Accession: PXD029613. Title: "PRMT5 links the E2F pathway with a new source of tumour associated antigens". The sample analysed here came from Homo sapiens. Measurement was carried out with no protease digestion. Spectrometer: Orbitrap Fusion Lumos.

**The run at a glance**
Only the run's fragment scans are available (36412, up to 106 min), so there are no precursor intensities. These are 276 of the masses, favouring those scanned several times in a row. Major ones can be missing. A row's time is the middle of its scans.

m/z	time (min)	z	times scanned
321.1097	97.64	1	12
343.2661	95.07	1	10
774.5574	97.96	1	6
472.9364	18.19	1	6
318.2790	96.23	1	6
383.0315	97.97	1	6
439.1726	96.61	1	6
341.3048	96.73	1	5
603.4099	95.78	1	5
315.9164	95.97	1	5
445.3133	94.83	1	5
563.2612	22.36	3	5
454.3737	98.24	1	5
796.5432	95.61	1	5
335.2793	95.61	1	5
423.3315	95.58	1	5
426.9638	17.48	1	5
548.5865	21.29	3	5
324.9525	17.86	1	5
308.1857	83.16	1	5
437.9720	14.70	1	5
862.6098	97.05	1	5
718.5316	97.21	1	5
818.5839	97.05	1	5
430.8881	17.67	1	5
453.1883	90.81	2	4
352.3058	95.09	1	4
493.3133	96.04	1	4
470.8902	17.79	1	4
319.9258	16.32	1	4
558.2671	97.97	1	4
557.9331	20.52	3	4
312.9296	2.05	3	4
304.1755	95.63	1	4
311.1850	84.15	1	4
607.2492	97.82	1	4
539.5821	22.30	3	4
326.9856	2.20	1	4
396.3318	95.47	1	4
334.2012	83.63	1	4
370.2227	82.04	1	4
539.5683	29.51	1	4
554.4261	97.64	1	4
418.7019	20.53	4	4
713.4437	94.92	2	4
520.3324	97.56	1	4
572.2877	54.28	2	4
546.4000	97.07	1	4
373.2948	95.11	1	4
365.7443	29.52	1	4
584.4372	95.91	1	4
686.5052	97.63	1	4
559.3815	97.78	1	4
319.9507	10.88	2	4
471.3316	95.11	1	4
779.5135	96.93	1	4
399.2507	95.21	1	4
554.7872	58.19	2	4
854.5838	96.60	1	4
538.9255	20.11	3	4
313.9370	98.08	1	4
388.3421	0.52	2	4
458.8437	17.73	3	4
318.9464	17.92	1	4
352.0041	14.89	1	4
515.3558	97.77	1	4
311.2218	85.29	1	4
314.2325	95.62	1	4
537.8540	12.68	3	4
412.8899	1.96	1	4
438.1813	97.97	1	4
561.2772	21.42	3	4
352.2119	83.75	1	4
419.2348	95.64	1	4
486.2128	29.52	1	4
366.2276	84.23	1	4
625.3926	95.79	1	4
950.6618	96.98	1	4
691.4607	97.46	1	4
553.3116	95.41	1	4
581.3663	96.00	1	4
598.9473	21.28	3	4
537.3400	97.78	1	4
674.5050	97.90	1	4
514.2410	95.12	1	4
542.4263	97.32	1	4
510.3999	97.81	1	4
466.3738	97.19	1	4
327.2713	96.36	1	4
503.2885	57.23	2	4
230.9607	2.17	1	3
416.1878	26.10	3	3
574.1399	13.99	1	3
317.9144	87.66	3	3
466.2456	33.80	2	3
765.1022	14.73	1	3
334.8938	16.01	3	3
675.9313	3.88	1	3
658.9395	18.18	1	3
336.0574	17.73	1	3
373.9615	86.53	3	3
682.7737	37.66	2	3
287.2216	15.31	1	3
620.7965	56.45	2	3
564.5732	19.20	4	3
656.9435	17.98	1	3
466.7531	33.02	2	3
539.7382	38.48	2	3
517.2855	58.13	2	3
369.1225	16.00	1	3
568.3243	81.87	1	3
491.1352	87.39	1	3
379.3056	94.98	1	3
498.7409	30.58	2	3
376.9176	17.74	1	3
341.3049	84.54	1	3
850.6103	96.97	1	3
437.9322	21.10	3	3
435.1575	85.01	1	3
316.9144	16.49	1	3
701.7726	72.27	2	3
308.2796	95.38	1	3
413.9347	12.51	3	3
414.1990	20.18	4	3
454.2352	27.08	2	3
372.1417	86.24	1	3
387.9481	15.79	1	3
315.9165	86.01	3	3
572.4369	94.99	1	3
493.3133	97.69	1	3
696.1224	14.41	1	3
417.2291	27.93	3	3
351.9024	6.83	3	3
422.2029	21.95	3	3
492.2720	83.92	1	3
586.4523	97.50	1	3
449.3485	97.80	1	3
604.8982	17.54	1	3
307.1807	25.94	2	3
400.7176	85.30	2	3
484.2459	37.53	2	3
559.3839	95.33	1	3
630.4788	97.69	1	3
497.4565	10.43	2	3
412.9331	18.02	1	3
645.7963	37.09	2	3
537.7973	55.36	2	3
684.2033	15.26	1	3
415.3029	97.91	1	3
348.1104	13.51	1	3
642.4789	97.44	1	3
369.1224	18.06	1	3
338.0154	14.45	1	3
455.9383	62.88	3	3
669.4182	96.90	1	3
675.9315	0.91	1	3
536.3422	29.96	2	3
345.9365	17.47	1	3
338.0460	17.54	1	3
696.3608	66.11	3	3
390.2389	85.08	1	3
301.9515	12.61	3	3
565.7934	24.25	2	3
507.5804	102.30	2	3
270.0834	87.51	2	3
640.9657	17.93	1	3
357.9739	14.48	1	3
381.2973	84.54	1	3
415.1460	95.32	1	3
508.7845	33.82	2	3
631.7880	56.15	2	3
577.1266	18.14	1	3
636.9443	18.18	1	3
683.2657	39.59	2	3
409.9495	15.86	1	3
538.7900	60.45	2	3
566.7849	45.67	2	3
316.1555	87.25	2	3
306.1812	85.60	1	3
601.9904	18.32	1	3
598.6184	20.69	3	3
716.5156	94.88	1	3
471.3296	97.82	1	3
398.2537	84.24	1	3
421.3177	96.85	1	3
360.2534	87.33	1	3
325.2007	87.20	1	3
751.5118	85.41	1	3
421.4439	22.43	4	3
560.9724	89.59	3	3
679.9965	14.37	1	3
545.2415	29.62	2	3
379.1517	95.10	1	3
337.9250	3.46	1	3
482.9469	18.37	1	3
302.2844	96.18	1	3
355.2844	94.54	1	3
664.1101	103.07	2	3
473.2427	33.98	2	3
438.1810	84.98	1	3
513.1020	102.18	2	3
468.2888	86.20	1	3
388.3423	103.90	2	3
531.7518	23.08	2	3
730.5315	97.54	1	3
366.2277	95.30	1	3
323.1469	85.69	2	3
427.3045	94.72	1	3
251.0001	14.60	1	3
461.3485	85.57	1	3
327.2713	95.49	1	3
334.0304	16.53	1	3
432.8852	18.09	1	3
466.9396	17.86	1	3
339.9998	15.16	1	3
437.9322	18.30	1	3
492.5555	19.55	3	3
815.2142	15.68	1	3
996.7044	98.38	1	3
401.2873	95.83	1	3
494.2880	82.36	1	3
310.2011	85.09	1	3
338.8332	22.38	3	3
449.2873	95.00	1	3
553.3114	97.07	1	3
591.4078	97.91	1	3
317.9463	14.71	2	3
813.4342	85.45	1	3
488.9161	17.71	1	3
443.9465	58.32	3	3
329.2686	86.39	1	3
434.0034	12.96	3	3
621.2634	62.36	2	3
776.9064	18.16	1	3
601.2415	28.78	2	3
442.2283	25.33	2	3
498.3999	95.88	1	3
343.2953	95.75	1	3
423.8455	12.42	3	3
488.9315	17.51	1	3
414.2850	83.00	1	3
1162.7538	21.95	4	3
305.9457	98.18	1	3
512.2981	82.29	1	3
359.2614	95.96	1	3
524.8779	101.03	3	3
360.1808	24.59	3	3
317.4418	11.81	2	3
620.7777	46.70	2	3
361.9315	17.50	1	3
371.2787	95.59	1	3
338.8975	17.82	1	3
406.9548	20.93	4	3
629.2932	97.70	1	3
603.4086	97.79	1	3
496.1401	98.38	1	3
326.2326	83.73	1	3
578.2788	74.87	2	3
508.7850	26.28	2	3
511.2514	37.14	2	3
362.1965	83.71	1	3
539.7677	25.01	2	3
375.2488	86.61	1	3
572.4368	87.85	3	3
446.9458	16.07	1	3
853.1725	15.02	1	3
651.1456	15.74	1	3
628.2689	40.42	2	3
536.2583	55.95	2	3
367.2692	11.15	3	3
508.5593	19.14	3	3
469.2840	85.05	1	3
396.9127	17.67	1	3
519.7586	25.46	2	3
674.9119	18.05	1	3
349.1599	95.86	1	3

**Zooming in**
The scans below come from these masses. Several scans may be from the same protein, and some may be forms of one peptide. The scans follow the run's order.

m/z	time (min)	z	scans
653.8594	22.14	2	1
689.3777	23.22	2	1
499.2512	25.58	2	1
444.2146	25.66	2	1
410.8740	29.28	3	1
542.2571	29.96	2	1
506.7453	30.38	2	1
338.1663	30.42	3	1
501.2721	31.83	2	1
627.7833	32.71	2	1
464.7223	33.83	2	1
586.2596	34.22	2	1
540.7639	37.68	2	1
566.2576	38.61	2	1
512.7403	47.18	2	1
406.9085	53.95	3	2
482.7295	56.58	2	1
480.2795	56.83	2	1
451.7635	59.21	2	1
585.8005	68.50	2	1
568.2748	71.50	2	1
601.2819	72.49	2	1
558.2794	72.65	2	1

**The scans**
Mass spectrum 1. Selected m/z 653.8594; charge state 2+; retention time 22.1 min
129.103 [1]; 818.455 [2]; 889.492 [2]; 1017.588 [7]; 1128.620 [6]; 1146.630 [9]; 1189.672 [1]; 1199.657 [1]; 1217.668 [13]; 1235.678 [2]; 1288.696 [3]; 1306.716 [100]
Peak identities:
- 818.455: b6
- 889.492: b7
- 1017.588: b8
- 1146.630: b9
- 1217.668: b10
- 1128.620: b9-H2O
- 1199.657: b10-H2O
- 1189.672: a10
- 1306.716: p
Rank 1: REKEFKAKEAA - 0.99

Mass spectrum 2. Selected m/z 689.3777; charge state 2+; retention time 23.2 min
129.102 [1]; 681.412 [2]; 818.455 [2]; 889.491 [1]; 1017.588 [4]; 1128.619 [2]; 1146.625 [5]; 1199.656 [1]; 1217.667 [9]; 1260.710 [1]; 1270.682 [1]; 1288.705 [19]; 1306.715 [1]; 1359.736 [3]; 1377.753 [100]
Compared with scan 1, this peptide measures about 71.04 Da heavier. Shared peaks include scan 1's b6, b7, b8, b9 and b10.
Peak identities:
- 818.455: b6
- 889.491: b7
- 1017.588: b8
- 1146.625: b9
- 1217.667: b10
- 1288.705: b11
- 1128.619: b9-H2O
- 1199.656: b10-H2O
- 1260.710: a11
- 1377.753: p
Rank 1: REKEFKAKEAAA - 0.99

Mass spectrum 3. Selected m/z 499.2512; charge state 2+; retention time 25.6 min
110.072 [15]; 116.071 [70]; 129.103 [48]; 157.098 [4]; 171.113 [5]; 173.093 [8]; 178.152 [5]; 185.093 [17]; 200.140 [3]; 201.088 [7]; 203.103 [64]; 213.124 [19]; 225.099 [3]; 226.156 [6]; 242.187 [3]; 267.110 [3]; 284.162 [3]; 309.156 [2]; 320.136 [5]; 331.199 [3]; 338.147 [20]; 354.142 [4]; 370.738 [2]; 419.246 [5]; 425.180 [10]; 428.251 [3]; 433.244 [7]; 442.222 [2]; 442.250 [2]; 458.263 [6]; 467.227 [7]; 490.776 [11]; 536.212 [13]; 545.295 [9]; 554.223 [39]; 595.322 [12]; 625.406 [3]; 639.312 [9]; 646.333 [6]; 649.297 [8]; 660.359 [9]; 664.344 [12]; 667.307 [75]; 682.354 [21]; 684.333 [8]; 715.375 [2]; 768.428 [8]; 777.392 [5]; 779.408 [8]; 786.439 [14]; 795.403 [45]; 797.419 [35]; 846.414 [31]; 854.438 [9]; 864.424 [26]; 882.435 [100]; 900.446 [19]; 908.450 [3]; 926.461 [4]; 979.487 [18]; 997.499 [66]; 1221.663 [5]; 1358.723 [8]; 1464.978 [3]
Peak identities:
- 116.071: y1
- 203.103: y2
- 331.199: y3
- 660.359: y6
- 797.419: y7
- 926.461: y8
- 201.088: b2
- 338.147: b3
- 425.180: b4
- 554.223: b5
- 667.307: b6
- 795.403: b7
- 882.435: b8
- 185.093: y2-H2O
- 779.408: y7-H2O
- 908.450: y8-H2O
- 320.136: b3-H2O
- 536.212: b5-H2O
- 649.297: b6-H2O
- 777.392: b7-H2O
- 864.424: b8-H2O
- 173.093: a2
- 639.312: a6
- 854.438: a8
- 997.499: p
- 225.099: HS internal
- 242.187: LK internal
- 267.110: EH internal
- 354.142: EHS internal
- 458.263: SELK internal
- 467.227: HSEL internal
- 110.072: H immonium
Rank 1: AEHSELKSP - 0.99

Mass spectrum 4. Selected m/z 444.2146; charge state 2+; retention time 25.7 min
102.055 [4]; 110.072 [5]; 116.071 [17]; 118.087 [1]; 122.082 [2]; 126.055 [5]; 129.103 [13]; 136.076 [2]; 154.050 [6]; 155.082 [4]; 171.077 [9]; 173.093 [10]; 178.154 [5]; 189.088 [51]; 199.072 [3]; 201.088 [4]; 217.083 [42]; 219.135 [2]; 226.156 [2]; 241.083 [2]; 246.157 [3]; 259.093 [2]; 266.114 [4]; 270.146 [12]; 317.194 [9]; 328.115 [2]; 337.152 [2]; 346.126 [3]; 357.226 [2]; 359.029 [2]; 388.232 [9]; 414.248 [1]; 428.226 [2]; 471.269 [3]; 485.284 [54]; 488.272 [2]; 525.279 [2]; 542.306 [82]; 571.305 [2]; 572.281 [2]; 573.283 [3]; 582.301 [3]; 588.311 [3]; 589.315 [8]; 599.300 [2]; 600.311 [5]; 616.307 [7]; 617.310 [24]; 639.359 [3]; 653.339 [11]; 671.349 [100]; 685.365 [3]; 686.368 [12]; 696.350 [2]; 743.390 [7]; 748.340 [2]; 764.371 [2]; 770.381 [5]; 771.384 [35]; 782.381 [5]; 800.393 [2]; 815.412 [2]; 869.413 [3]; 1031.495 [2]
Peak identities:
- 246.157: y2
- 317.194: y3
- 388.232: y4
- 485.284: y5
- 542.306: y6
- 671.349: y7
- 800.393: y8
- 217.083: b2
- 346.126: b3
- 525.279: y6-NH3
- 653.339: y7-H2O
- 782.381: y8-H2O
- 199.072: b2-H2O
- 328.115: b3-H2O
- 189.088: a2
- 155.082: GP internal
- 241.083: EE-H2O internal
- 259.093: EE internal
- 102.055: E immonium
Rank 1: SEEGPAARA - 0.99
Probable second peptide in the scan: AEARSTPGP (2+, m/z 443.22): y1 116.071, y2 173.093, b2 201.088, y3 270.146, b4 428.226, b6 616.307, y7 685.365, b8 770.381

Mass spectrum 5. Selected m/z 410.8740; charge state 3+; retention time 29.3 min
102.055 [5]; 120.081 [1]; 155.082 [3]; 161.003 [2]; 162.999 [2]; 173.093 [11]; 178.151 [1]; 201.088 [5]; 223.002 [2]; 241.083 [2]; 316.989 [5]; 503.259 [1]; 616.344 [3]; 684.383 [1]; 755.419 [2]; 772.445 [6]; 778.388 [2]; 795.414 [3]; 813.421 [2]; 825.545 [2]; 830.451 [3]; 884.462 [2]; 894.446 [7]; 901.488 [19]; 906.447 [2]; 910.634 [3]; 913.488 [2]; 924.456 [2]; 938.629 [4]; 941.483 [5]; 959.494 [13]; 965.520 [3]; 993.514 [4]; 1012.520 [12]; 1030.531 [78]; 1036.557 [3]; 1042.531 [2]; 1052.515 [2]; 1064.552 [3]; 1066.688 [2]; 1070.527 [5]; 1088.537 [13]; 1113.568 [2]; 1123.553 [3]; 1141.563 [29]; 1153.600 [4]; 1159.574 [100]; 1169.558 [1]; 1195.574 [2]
Peak identities:
- 503.259: y4
- 616.344: y5
- 772.445: y6
- 901.488: y7
- 1030.531: y8
- 1159.574: y9
- 201.088: b2
- 884.462: b7
- 1012.520: b8
- 1141.563: b9
- 755.419: y6-NH3
- 1123.553: b9-H2O
- 173.093: a2
- 1113.568: a9
- 102.055: E immonium
Rank 1: AEEERLRQEA - 0.99

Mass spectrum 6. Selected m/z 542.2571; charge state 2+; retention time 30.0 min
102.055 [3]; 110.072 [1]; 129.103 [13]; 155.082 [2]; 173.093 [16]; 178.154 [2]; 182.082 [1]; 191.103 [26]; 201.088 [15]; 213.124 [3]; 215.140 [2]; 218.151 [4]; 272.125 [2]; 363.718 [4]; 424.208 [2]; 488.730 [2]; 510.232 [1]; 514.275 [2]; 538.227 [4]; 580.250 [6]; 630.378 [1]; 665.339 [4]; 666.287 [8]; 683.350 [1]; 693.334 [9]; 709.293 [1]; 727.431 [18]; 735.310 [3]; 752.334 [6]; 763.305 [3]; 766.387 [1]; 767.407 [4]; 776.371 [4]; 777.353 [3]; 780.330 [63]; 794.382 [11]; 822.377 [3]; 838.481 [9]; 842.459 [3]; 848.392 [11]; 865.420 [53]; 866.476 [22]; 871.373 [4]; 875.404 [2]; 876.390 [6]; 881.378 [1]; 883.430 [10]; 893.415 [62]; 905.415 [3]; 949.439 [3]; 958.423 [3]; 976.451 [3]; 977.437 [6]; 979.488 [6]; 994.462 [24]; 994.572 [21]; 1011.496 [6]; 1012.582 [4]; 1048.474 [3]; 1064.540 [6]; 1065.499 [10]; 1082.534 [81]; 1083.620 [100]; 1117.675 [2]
Peak identities:
- 191.103: y2
- 683.350: y6
- 883.430: y8
- 201.088: b2
- 272.125: b3
- 538.227: b5
- 666.287: b6
- 780.330: b7
- 893.415: b8
- 994.462: b9
- 665.339: y6-H2O
- 794.382: y7-H2O
- 865.420: y8-H2O
- 763.305: b7-NH3
- 875.404: b8-H2O
- 876.390: b8-NH3
- 976.451: b9-H2O
- 977.437: b9-NH3
- 488.730: b9-H2O++
- 173.093: a2
- 510.232: a5
- 752.334: a7
- 215.140: LT internal
- 102.055: E immonium
- 110.072: H immonium
Rank 1: AEAEHQNLTA - 0.99

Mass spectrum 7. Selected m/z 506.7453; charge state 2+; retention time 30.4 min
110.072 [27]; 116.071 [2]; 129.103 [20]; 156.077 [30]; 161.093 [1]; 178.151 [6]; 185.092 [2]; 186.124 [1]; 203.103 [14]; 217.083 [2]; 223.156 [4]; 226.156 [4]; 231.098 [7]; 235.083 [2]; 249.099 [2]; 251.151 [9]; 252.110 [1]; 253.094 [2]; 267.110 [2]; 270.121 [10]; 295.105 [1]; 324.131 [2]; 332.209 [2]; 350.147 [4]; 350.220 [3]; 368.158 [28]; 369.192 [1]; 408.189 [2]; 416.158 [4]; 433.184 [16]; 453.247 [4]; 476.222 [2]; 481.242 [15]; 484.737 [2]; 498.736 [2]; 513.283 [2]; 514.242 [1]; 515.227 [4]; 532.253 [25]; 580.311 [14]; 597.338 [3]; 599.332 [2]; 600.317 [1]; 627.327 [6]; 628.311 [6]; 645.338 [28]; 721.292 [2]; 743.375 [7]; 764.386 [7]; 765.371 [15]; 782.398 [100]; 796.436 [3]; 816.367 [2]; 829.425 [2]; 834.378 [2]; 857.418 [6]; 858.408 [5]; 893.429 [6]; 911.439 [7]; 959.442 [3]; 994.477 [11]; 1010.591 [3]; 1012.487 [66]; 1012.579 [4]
Peak identities:
- 156.077: y1
- 270.121: y2
- 433.184: y3
- 532.253: y4
- 645.338: y5
- 782.398: y6
- 911.439: y7
- 231.098: b2
- 368.158: b3
- 481.242: b4
- 580.311: b5
- 743.375: b6
- 857.418: b7
- 252.110: y2-H2O
- 253.094: y2-NH3
- 416.158: y3-NH3
- 514.242: y4-H2O
- 515.227: y4-NH3
- 628.311: y5-NH3
- 765.371: y6-NH3
- 893.429: y7-H2O
- 350.147: b3-H2O
- 203.103: a2
- 453.247: a4
- 829.425: a7
- 1012.487: p
- 223.156: HL-CO internal
- 249.099: EH-H2O internal
- 251.151: HL internal
- 267.110: EH internal
- 350.220: HLV internal
- 513.283: HLVY internal
- 110.072: H immonium
Rank 1: TEHLVYNH - 0.99

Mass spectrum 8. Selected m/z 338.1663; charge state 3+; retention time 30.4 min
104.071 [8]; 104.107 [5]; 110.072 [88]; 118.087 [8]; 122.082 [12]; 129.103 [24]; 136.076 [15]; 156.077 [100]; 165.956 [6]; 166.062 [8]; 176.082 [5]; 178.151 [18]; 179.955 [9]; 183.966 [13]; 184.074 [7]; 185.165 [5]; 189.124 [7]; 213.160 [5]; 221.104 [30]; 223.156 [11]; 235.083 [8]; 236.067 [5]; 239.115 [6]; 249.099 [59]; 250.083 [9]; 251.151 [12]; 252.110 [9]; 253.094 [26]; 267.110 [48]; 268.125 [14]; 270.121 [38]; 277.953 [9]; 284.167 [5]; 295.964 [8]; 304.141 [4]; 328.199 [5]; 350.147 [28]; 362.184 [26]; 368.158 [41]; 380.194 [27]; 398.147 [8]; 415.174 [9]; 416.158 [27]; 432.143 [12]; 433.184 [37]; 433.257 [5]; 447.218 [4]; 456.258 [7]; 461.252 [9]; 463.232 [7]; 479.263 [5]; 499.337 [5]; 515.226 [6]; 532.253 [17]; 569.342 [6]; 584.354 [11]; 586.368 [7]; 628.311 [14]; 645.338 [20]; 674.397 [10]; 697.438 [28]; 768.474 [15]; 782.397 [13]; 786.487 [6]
Same neutral mass as scan 7, at another charge and at about the same time. Shared peaks include scan 7's b3, y1, y2, y3, y4, y5 and y6.
Peak identities:
- 156.077: y1
- 270.121: y2
- 433.184: y3
- 532.253: y4
- 645.338: y5
- 782.397: y6
- 368.158: b3
- 252.110: y2-H2O
- 253.094: y2-NH3
- 415.174: y3-H2O
- 416.158: y3-NH3
- 515.226: y4-NH3
- 628.311: y5-NH3
- 447.218: y7-H2O++
- 350.147: b3-H2O
- 463.232: b4-H2O
- 185.165: LV-CO internal
- 213.160: LV internal
- 223.156: HL-CO internal
- 239.115: EH-CO internal
- 249.099: EH-H2O internal
- 251.151: HL internal
- 267.110: EH internal
- 362.184: EHL-H2O internal
- 380.194: EHL internal
- 479.263: EHLV internal
- 110.072: H immonium
- 136.076: Y immonium
Rank 1: TEHLVYNH - 0.99

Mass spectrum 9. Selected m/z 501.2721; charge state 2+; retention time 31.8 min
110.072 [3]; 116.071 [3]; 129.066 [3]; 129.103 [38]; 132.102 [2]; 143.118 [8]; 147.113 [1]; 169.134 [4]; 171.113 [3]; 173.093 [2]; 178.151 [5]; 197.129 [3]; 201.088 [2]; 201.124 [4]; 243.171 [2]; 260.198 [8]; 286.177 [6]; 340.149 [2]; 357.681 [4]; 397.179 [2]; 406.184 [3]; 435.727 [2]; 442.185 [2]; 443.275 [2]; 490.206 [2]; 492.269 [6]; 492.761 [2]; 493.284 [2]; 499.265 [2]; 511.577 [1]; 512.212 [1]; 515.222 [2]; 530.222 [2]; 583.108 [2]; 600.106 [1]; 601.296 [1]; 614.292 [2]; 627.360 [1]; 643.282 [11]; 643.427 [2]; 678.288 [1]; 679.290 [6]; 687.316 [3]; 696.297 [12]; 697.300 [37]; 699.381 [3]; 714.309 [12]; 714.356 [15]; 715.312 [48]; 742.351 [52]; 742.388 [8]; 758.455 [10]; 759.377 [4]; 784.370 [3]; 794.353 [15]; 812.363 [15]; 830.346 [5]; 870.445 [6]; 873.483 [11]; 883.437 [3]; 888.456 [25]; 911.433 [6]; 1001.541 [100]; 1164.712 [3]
Peak identities:
- 132.102: y1
- 260.198: y2
- 643.427: y5
- 758.455: y6
- 873.483: y7
- 129.066: b2
- 515.222: b5
- 643.282: b6
- 742.351: b7
- 870.445: b8
- 435.727: b8++
- 243.171: y2-NH3
- 714.356: a7
- 492.269: p-H2O++
- 492.761: p-NH3++
- 1001.541: p
- 499.265: DRQV internal
Rank 1: GADDRQVKI - 0.99

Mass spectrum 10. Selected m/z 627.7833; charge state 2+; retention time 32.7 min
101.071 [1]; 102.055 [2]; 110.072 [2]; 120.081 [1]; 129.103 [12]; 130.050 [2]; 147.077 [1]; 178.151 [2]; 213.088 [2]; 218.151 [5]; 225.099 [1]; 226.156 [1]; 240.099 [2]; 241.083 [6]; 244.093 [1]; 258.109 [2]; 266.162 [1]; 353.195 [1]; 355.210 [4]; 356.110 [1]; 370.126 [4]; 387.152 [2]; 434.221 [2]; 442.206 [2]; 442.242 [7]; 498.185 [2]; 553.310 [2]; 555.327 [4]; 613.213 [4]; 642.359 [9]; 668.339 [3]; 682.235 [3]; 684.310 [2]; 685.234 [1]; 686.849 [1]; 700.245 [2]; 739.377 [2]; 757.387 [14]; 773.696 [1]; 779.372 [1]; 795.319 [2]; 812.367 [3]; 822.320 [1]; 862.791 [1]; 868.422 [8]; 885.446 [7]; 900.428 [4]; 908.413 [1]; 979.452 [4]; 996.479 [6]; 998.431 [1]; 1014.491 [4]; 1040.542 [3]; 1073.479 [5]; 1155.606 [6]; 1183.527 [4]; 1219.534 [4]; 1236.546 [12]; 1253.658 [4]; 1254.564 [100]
Peak identities:
- 218.151: y2
- 355.210: y3
- 442.242: y4
- 555.327: y5
- 642.359: y6
- 757.387: y7
- 885.446: y8
- 1014.491: y9
- 241.083: b2
- 370.126: b3
- 498.185: b4
- 613.213: b5
- 700.245: b6
- 739.377: y7-H2O
- 868.422: y8-NH3
- 434.221: y8-H2O++
- 996.479: y9-H2O
- 682.235: b6-H2O
- 795.319: b7-H2O
- 213.088: a2
- 1254.564: p
- 353.195: SHK internal
- 387.152: EEQ internal
- 101.071: Q immonium
- 102.055: E immonium
- 110.072: H immonium
Rank 1: (-17.03)-QEEQDSLSHKA - 0.99

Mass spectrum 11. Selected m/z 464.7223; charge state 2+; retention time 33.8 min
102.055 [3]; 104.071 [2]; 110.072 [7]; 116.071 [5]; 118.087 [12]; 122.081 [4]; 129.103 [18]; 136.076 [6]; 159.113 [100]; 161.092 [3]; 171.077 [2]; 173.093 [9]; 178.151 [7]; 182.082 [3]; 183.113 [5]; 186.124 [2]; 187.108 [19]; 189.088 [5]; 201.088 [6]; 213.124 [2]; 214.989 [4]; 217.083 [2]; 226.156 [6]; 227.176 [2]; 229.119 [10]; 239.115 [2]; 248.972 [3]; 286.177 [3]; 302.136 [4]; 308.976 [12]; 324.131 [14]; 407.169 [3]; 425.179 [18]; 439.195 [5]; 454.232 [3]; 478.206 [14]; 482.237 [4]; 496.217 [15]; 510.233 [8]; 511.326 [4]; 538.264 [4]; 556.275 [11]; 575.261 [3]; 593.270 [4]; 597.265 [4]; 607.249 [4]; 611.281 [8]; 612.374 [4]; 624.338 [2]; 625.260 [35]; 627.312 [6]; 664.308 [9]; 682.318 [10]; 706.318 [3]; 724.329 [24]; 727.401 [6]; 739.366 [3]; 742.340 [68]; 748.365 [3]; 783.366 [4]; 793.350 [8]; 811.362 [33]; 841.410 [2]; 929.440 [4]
Peak identities:
- 118.087: y1
- 556.275: y5
- 627.312: y6
- 742.340: y7
- 841.410: y8
- 187.108: b2
- 302.136: b3
- 510.233: b5
- 611.281: b6
- 682.318: b7
- 811.362: b8
- 229.119: y2-H2O
- 538.264: y5-H2O
- 724.329: y7-H2O
- 593.270: b6-H2O
- 664.308: b7-H2O
- 793.350: b8-H2O
- 159.113: a2
- 482.237: a5
- 783.366: a8
- 173.093: TA internal
- 201.088: AE internal
- 239.115: HT internal
- 324.131: DAH internal
- 425.179: DAHT internal
- 439.195: HTAE internal
- 102.055: E immonium
- 110.072: H immonium
Rank 1: SVDAHTAEV - 0.99

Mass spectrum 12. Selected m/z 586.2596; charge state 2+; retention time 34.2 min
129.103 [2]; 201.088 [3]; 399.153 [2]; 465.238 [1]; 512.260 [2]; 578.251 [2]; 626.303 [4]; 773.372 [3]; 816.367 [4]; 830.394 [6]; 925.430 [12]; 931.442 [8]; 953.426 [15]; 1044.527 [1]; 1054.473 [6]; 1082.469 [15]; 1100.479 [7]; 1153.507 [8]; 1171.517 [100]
Peak identities:
- 512.260: y4
- 626.303: y5
- 773.372: y6
- 830.394: y7
- 931.442: y8
- 399.153: b4
- 816.367: b7
- 953.426: b8
- 1082.469: b9
- 201.088: y2-H2O
- 925.430: a8
- 1054.473: a9
- 1171.517: p
Rank 1: (-17.03)-QETGFNRHEA - 0.99

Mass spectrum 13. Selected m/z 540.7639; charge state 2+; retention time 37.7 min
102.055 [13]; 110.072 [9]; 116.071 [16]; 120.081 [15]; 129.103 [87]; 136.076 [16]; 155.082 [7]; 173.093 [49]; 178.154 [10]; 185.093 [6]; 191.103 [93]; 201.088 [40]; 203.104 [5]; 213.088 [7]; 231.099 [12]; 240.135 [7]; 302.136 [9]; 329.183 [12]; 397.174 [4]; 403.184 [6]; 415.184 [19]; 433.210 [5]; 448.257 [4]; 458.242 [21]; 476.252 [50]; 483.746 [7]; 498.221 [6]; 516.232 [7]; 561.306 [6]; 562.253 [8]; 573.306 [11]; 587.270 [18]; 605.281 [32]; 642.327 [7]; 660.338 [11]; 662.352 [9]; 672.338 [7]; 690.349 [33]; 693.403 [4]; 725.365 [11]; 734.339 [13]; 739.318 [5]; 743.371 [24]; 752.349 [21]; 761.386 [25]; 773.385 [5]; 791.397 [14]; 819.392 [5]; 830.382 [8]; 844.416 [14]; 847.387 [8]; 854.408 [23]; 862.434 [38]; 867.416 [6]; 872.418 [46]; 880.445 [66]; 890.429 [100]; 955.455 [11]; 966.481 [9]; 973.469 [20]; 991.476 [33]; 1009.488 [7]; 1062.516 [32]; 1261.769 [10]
Peak identities:
- 191.103: y2
- 605.281: y6
- 752.349: y7
- 880.445: y8
- 1009.488: y9
- 201.088: b2
- 329.183: b3
- 476.252: b4
- 573.306: b5
- 660.338: b6
- 761.386: b7
- 890.429: b8
- 991.476: b9
- 302.136: y3-H2O
- 403.184: y4-H2O
- 587.270: y6-H2O
- 734.339: y7-H2O
- 862.434: y8-H2O
- 458.242: b4-H2O
- 642.327: b6-H2O
- 743.371: b7-H2O
- 872.418: b8-H2O
- 973.469: b9-H2O
- 173.093: a2
- 448.257: a4
- 185.093: PS internal
- 203.104: TE-CO internal
- 213.088: TE-H2O internal
- 231.099: TE internal
- 415.184: PSTE internal
- 433.210: FPST internal
- 516.232: PSTET internal
- 102.055: E immonium
- 120.081: F immonium
Rank 1: AEKFPSTETA - 0.99

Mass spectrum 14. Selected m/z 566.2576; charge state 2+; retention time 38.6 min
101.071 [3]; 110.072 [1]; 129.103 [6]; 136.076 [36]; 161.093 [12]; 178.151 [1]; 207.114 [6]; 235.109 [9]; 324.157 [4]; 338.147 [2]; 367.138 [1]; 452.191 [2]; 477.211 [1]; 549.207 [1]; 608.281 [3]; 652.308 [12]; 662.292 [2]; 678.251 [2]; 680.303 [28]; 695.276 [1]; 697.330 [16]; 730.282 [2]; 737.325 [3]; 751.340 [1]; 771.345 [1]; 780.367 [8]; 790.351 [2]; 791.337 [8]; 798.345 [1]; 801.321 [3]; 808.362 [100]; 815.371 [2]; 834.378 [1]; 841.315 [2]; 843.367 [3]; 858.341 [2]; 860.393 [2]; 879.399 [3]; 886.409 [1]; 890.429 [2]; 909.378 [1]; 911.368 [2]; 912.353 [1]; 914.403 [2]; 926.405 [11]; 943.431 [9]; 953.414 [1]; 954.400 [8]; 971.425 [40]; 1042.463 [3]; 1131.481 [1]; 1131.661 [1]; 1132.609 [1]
Peak identities:
- 161.093: y2
- 324.157: y3
- 338.147: b3
- 452.191: b4
- 680.303: b6
- 808.362: b7
- 971.425: b8
- 1042.463: b9
- 914.403: y8-NH3
- 549.207: b5-H2O
- 662.292: b6-H2O
- 790.351: b7-H2O
- 791.337: b7-NH3
- 953.414: b8-H2O
- 954.400: b8-NH3
- 477.211: b8-H2O++
- 652.308: a6
- 780.367: a7
- 943.431: a8
- 207.114: YA-CO internal
- 235.109: YA internal
- 367.138: HND internal
- 101.071: Q immonium
- 110.072: H immonium
- 136.076: Y immonium
Rank 1: AEHNDLQYAA - 0.99

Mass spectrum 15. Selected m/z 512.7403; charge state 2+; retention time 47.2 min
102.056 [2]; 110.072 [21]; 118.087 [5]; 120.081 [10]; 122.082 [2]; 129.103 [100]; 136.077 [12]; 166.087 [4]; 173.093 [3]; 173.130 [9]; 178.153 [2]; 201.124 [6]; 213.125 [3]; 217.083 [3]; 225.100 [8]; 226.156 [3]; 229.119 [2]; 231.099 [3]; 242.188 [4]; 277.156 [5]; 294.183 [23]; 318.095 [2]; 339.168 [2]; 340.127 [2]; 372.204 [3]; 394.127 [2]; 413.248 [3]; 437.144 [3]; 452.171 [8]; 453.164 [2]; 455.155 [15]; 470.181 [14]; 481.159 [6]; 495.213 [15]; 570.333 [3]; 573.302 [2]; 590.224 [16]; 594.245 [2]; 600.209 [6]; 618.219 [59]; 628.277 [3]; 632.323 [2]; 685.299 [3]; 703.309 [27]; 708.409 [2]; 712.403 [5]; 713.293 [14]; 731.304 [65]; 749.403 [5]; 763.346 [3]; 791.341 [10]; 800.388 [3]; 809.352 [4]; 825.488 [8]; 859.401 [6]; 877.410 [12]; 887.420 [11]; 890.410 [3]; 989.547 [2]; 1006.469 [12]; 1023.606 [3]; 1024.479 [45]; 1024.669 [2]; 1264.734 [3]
Peak identities:
- 166.087: y1
- 294.183: y2
- 570.333: y4
- 800.388: y6
- 887.420: y7
- 225.100: b2
- 340.127: b3
- 455.155: b4
- 618.219: b5
- 731.304: b6
- 859.401: b7
- 277.156: y2-NH3
- 437.144: b4-H2O
- 600.209: b5-H2O
- 713.293: b6-H2O
- 590.224: a5
- 703.309: a6
- 1024.479: p
- 242.188: IK internal
- 318.095: SDD internal
- 394.127: DDY internal
- 481.159: SDDY internal
- 110.072: H immonium
- 120.081: F immonium
- 136.077: Y immonium
Rank 1: HSDDYIKF - 0.99

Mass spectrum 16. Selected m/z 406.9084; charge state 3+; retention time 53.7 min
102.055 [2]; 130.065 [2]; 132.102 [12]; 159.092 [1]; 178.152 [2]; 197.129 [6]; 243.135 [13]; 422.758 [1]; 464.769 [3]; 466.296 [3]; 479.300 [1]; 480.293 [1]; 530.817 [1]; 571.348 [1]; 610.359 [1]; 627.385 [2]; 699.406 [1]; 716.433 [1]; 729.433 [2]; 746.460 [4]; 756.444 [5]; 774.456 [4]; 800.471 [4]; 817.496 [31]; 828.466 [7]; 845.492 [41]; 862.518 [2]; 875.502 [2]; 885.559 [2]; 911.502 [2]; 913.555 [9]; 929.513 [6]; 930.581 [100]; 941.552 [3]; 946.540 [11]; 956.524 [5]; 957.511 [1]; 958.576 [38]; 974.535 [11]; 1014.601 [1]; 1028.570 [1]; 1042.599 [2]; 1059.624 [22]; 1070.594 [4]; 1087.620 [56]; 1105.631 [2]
Peak identities:
- 132.102: y1
- 774.456: b5
- 845.492: b6
- 958.576: b7
- 1087.620: b8
- 243.135: y2-H2O
- 571.348: b4-NH3
- 756.444: b5-H2O
- 828.466: b6-NH3
- 941.552: b7-NH3
- 1070.594: b8-NH3
- 746.460: a5
- 817.496: a6
- 930.581: a7
- 1059.624: a8
- 102.055: E immonium
- 159.092: W immonium
Rank 1: RRFKWAIEL - 0.99

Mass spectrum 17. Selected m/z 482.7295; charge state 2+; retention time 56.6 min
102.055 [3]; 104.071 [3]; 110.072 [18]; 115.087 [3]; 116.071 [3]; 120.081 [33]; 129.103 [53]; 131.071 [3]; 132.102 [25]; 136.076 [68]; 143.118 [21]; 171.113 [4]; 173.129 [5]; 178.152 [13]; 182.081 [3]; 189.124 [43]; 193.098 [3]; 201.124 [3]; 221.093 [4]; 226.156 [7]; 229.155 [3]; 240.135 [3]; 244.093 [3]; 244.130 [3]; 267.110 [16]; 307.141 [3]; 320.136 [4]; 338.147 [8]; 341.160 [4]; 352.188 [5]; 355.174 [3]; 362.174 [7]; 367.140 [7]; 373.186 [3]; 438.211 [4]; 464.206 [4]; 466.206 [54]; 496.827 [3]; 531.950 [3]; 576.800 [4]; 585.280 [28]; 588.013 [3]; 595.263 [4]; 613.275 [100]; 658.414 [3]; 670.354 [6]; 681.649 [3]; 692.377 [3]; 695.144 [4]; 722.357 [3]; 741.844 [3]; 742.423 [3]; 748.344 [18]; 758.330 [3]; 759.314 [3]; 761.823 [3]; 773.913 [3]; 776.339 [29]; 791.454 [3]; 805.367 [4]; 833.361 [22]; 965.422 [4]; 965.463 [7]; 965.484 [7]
Peak identities:
- 132.102: y1
- 189.124: y2
- 352.188: y3
- 267.110: b2
- 338.147: b3
- 466.206: b4
- 613.275: b5
- 307.141: b5++
- 776.339: b6
- 833.361: b7
- 171.113: y2-H2O
- 320.136: b3-H2O
- 595.263: b5-H2O
- 758.330: b6-H2O
- 759.314: b6-NH3
- 438.211: a4
- 585.280: a5
- 748.344: a6
- 805.367: a7
- 193.098: YG-CO internal
- 221.093: YG internal
- 102.055: E immonium
- 110.072: H immonium
- 120.081: F immonium
- 136.076: Y immonium
Rank 1: HEAQFYGL - 0.99

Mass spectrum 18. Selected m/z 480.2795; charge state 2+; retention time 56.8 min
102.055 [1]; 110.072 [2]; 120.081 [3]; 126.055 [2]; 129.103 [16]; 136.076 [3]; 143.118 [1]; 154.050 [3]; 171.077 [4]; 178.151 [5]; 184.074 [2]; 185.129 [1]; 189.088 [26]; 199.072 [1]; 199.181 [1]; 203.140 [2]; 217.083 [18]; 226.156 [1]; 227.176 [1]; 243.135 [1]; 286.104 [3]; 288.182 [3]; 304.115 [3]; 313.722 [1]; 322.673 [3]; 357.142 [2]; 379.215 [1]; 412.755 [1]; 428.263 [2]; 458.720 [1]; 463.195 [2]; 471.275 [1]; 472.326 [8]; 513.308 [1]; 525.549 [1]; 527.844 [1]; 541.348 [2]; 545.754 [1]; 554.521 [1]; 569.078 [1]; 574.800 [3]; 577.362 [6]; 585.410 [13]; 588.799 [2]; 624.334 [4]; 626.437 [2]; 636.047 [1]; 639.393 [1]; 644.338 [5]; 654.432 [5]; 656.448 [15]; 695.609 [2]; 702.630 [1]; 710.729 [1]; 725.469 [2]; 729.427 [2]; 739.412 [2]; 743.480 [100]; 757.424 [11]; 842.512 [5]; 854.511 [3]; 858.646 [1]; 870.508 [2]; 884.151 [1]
Peak identities:
- 203.140: y2
- 472.326: y4
- 585.410: y5
- 656.448: y6
- 743.480: y7
- 217.083: b2
- 304.115: b3
- 644.338: b6
- 322.673: b6++
- 757.424: b7
- 379.215: b7++
- 870.508: b8
- 185.129: y2-H2O
- 725.469: y7-H2O
- 854.511: y8-H2O
- 199.072: b2-H2O
- 286.104: b3-H2O
- 357.142: b4-H2O
- 739.412: b7-H2O
- 189.088: a2
- 729.427: a7
- 842.512: a8
- 471.275: p-H2O++
- 199.181: LL-CO internal
- 227.176: LL internal
- 428.263: SAIR internal
- 102.055: E immonium
Rank 1: SESAIRLLA - 0.99

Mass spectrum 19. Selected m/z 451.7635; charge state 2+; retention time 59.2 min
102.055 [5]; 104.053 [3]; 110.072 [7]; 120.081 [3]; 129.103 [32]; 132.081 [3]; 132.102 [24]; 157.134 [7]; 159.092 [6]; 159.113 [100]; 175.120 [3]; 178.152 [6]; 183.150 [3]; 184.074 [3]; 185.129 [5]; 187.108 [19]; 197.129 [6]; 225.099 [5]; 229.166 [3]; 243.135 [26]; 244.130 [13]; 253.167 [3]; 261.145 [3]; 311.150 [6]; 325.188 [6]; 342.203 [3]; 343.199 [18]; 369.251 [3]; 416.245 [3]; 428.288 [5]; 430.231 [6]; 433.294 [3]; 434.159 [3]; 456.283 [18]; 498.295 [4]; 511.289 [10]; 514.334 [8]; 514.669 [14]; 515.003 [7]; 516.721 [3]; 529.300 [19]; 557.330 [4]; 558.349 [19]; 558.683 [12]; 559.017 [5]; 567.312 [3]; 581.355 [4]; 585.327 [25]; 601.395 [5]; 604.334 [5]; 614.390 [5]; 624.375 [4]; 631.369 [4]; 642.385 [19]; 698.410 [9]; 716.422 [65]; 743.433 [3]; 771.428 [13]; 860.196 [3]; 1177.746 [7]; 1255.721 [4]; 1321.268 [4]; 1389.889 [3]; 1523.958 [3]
Peak identities:
- 132.102: y1
- 261.145: y2
- 601.395: y5
- 716.422: y6
- 187.108: b2
- 430.231: b4
- 529.300: b5
- 642.385: b6
- 771.428: b7
- 243.135: y2-H2O
- 698.410: y6-H2O
- 511.289: b5-H2O
- 624.375: b6-H2O
- 159.113: a2
- 614.390: a6
- 743.433: a7
- 244.130: DK internal
- 342.203: VLE internal
- 343.199: VDK internal
- 456.283: DKVL internal
- 102.055: E immonium
Rank 1: SVDKVLEL - 0.98

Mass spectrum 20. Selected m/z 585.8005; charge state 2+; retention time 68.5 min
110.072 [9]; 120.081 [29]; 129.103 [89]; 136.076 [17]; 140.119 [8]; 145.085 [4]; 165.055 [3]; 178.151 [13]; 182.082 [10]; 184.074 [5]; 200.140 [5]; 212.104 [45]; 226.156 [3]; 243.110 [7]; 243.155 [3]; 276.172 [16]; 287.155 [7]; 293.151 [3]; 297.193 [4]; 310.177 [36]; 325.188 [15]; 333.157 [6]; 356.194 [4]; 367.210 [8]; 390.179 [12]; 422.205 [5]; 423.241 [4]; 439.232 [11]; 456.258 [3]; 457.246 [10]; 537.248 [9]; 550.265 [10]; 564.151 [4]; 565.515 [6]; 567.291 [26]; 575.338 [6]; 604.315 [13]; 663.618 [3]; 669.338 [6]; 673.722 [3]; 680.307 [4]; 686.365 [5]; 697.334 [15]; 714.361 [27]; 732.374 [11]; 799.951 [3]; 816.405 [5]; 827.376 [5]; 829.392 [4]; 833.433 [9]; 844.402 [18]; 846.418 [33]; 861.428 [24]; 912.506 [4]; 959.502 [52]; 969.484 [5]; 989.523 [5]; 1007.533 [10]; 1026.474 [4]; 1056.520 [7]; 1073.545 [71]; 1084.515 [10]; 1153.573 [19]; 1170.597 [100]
Peak identities:
- 182.082: y1
- 310.177: y2
- 457.246: y3
- 604.315: y4
- 732.374: y5
- 846.418: y6
- 959.502: y7
- 1073.545: y8
- 212.104: b2
- 325.188: b3
- 439.232: b4
- 567.291: b5
- 714.361: b6
- 861.428: b7
- 989.523: b8
- 293.151: y2-NH3
- 829.392: y6-NH3
- 1056.520: y8-NH3
- 422.205: b4-NH3
- 550.265: b5-NH3
- 697.334: b6-NH3
- 844.402: b7-NH3
- 297.193: a3
- 686.365: a6
- 833.433: a7
- 1170.597: p
- 243.110: NQ internal
- 276.172: FK internal
- 356.194: INQ internal
- 390.179: NQF internal
- 423.241: FFK internal
- 537.248: NQFF internal
- 120.081: F immonium
- 136.076: Y immonium
Rank 1: PNINQFFKY - 0.99

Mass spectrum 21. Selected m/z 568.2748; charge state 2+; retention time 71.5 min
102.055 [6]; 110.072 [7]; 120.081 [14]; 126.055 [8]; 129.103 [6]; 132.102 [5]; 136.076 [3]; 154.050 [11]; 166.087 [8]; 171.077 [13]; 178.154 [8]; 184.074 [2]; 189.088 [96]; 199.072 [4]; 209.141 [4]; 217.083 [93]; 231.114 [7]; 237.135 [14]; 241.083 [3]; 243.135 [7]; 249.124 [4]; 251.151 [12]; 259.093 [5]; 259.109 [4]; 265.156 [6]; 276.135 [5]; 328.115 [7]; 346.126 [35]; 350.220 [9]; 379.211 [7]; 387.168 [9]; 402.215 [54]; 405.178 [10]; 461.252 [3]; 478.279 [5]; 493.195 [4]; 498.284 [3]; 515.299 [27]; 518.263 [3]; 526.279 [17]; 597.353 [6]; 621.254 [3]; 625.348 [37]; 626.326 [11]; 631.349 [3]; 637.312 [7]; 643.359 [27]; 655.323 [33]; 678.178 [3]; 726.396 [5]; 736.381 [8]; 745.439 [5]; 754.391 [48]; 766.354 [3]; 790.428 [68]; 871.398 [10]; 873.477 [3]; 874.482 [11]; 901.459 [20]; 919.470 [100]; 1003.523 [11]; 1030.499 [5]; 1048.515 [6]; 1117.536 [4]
Peak identities:
- 166.087: y1
- 265.156: y2
- 402.215: y3
- 515.299: y4
- 643.359: y5
- 790.428: y6
- 919.470: y7
- 1048.515: y8
- 217.083: b2
- 346.126: b3
- 493.195: b4
- 621.254: b5
- 871.398: b7
- 626.326: y5-NH3
- 901.459: y7-H2O
- 1030.499: y8-H2O
- 199.072: b2-H2O
- 328.115: b3-H2O
- 189.088: a2
- 209.141: HV-CO internal
- 237.135: HV internal
- 241.083: EE-H2O internal
- 251.151: IH internal
- 259.093: EE internal
- 276.135: FQ internal
- 350.220: IHV internal
- 379.211: QIH internal
- 387.168: EFQ-H2O internal
- 405.178: EFQ internal
- 478.279: QIHV internal
- 518.263: EFQI internal
- 526.279: FQIH internal
- 102.055: E immonium
- 110.072: H immonium
- 120.081: F immonium
Rank 1: SEEFQIHVF - 0.99

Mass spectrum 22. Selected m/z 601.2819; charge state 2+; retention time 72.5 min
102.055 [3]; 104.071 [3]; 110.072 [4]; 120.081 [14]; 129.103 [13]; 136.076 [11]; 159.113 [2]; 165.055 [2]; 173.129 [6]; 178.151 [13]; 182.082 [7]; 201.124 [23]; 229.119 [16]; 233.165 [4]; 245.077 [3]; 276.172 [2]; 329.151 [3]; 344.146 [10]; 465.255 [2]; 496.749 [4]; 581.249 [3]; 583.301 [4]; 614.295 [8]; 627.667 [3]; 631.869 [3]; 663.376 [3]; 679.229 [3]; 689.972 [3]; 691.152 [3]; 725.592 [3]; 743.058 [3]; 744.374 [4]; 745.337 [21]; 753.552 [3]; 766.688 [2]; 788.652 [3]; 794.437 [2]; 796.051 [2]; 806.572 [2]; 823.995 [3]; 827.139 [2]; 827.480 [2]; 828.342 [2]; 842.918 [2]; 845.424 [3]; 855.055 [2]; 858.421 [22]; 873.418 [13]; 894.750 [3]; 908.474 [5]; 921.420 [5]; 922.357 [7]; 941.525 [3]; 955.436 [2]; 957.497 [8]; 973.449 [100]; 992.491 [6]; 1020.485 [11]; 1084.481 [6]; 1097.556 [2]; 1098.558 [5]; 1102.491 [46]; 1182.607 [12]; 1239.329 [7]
Peak identities:
- 182.082: y1
- 329.151: y2
- 614.295: y4
- 745.337: y5
- 858.421: y6
- 973.449: y7
- 1102.491: y8
- 229.119: b2
- 344.146: b3
- 744.374: b6
- 873.418: b7
- 1020.485: b8
- 955.436: y7-H2O
- 1084.481: y8-H2O
- 201.124: a2
- 845.424: a7
- 992.491: a8
- 245.077: ED internal
- 102.055: E immonium
- 120.081: F immonium
- 136.076: Y immonium
Rank 1: VEDLMREFY - 0.99

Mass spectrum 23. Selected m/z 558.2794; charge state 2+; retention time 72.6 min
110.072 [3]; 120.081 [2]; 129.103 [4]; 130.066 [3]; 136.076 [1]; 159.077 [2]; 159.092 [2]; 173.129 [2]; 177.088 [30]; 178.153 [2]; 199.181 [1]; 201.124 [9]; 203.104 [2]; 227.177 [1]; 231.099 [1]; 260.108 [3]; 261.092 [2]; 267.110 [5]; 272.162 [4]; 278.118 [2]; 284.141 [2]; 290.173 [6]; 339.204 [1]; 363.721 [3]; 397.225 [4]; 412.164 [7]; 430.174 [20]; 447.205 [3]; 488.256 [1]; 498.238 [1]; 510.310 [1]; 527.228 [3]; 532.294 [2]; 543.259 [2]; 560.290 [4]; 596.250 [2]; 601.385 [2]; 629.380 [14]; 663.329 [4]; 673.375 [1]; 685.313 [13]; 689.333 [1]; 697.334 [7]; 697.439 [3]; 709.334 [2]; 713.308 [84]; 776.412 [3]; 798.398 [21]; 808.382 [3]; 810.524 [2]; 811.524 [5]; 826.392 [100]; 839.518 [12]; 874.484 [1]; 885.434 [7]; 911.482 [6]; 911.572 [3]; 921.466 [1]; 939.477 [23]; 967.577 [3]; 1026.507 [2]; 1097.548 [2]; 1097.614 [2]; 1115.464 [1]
Peak identities:
- 177.088: y2
- 290.173: y3
- 267.110: b2
- 430.174: b3
- 527.228: b4
- 713.308: b5
- 826.392: b6
- 939.477: b7
- 1026.507: b8
- 159.077: y2-H2O
- 272.162: y3-H2O
- 412.164: b3-H2O
- 808.382: b6-H2O
- 921.466: b7-H2O
- 685.313: a5
- 798.398: a6
- 911.482: a7
- 173.129: LS-CO internal
- 199.181: IL-CO internal
- 201.124: LS internal
- 227.177: IL internal
- 284.141: PW internal
- 397.225: PWI internal
- 447.205: YPW internal
- 510.310: PWIL internal
- 560.290: YPWI internal
- 110.072: H immonium
- 136.076: Y immonium
- 159.092: W immonium
Rank 1: HEYPWILSA - 0.99

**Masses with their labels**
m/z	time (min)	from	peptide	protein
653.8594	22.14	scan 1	REKEFKAKEAA	ATP6V1G1
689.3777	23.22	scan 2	REKEFKAKEAAA	ATP6V1G1
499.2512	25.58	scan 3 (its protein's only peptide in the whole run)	AEHSELKSP	SNAPC2 (rests on one peptide)
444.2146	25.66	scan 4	SEEGPAARA	SCRIB
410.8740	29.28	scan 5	AEEERLRQEA	EIF3A
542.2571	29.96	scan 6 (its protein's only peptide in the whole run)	AEAEHQNLTA	PRDM15 (rests on one peptide)
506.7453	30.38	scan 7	TEHLVYNH	SPINT1
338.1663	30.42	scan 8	TEHLVYNH	SPINT1
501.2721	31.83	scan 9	GADDRQVKI	COPA
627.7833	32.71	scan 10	(-17.03)-QEEQDSLSHKA	CDR2
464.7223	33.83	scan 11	SVDAHTAEV	RBBP4
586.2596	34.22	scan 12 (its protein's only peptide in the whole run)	(-17.03)-QETGFNRHEA	PJA2 (rests on one peptide)
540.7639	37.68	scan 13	AEKFPSTETA	PRRC2C
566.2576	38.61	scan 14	AEHNDLQYAA	EIF2S3 (or a close relative)
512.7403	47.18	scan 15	HSDDYIKF	HDAC1
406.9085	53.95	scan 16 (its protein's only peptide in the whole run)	RRFKWAIEL	EMC4 (rests on one peptide)
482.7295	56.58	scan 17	HEAQFYGL	SHKBP1
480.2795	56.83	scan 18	SESAIRLLA	DHX34
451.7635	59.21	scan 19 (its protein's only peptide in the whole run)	SVDKVLEL	HNRNPDL (rests on one peptide)
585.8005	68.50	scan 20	PNINQFFKY	MT-ND5
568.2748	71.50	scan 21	SEEFQIHVF	RABGAP1L
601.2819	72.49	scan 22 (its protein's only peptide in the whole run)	VEDLMREFY	EDEM2 (rests on one peptide)
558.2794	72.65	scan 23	HEYPWILSA	COPA

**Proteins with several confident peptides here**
- Scans 1 and 2: 2 peptides of V-type proton ATPase subunit G 1 (ATP6V1G1, O75348). These scans cover residues 51-62 of its 118 residues.
- Scans 9 and 23: 2 peptides of Coatomer subunit alpha (COPA, P53621). These scans cover residues 103-111 and 223-231 of its 1224 residues.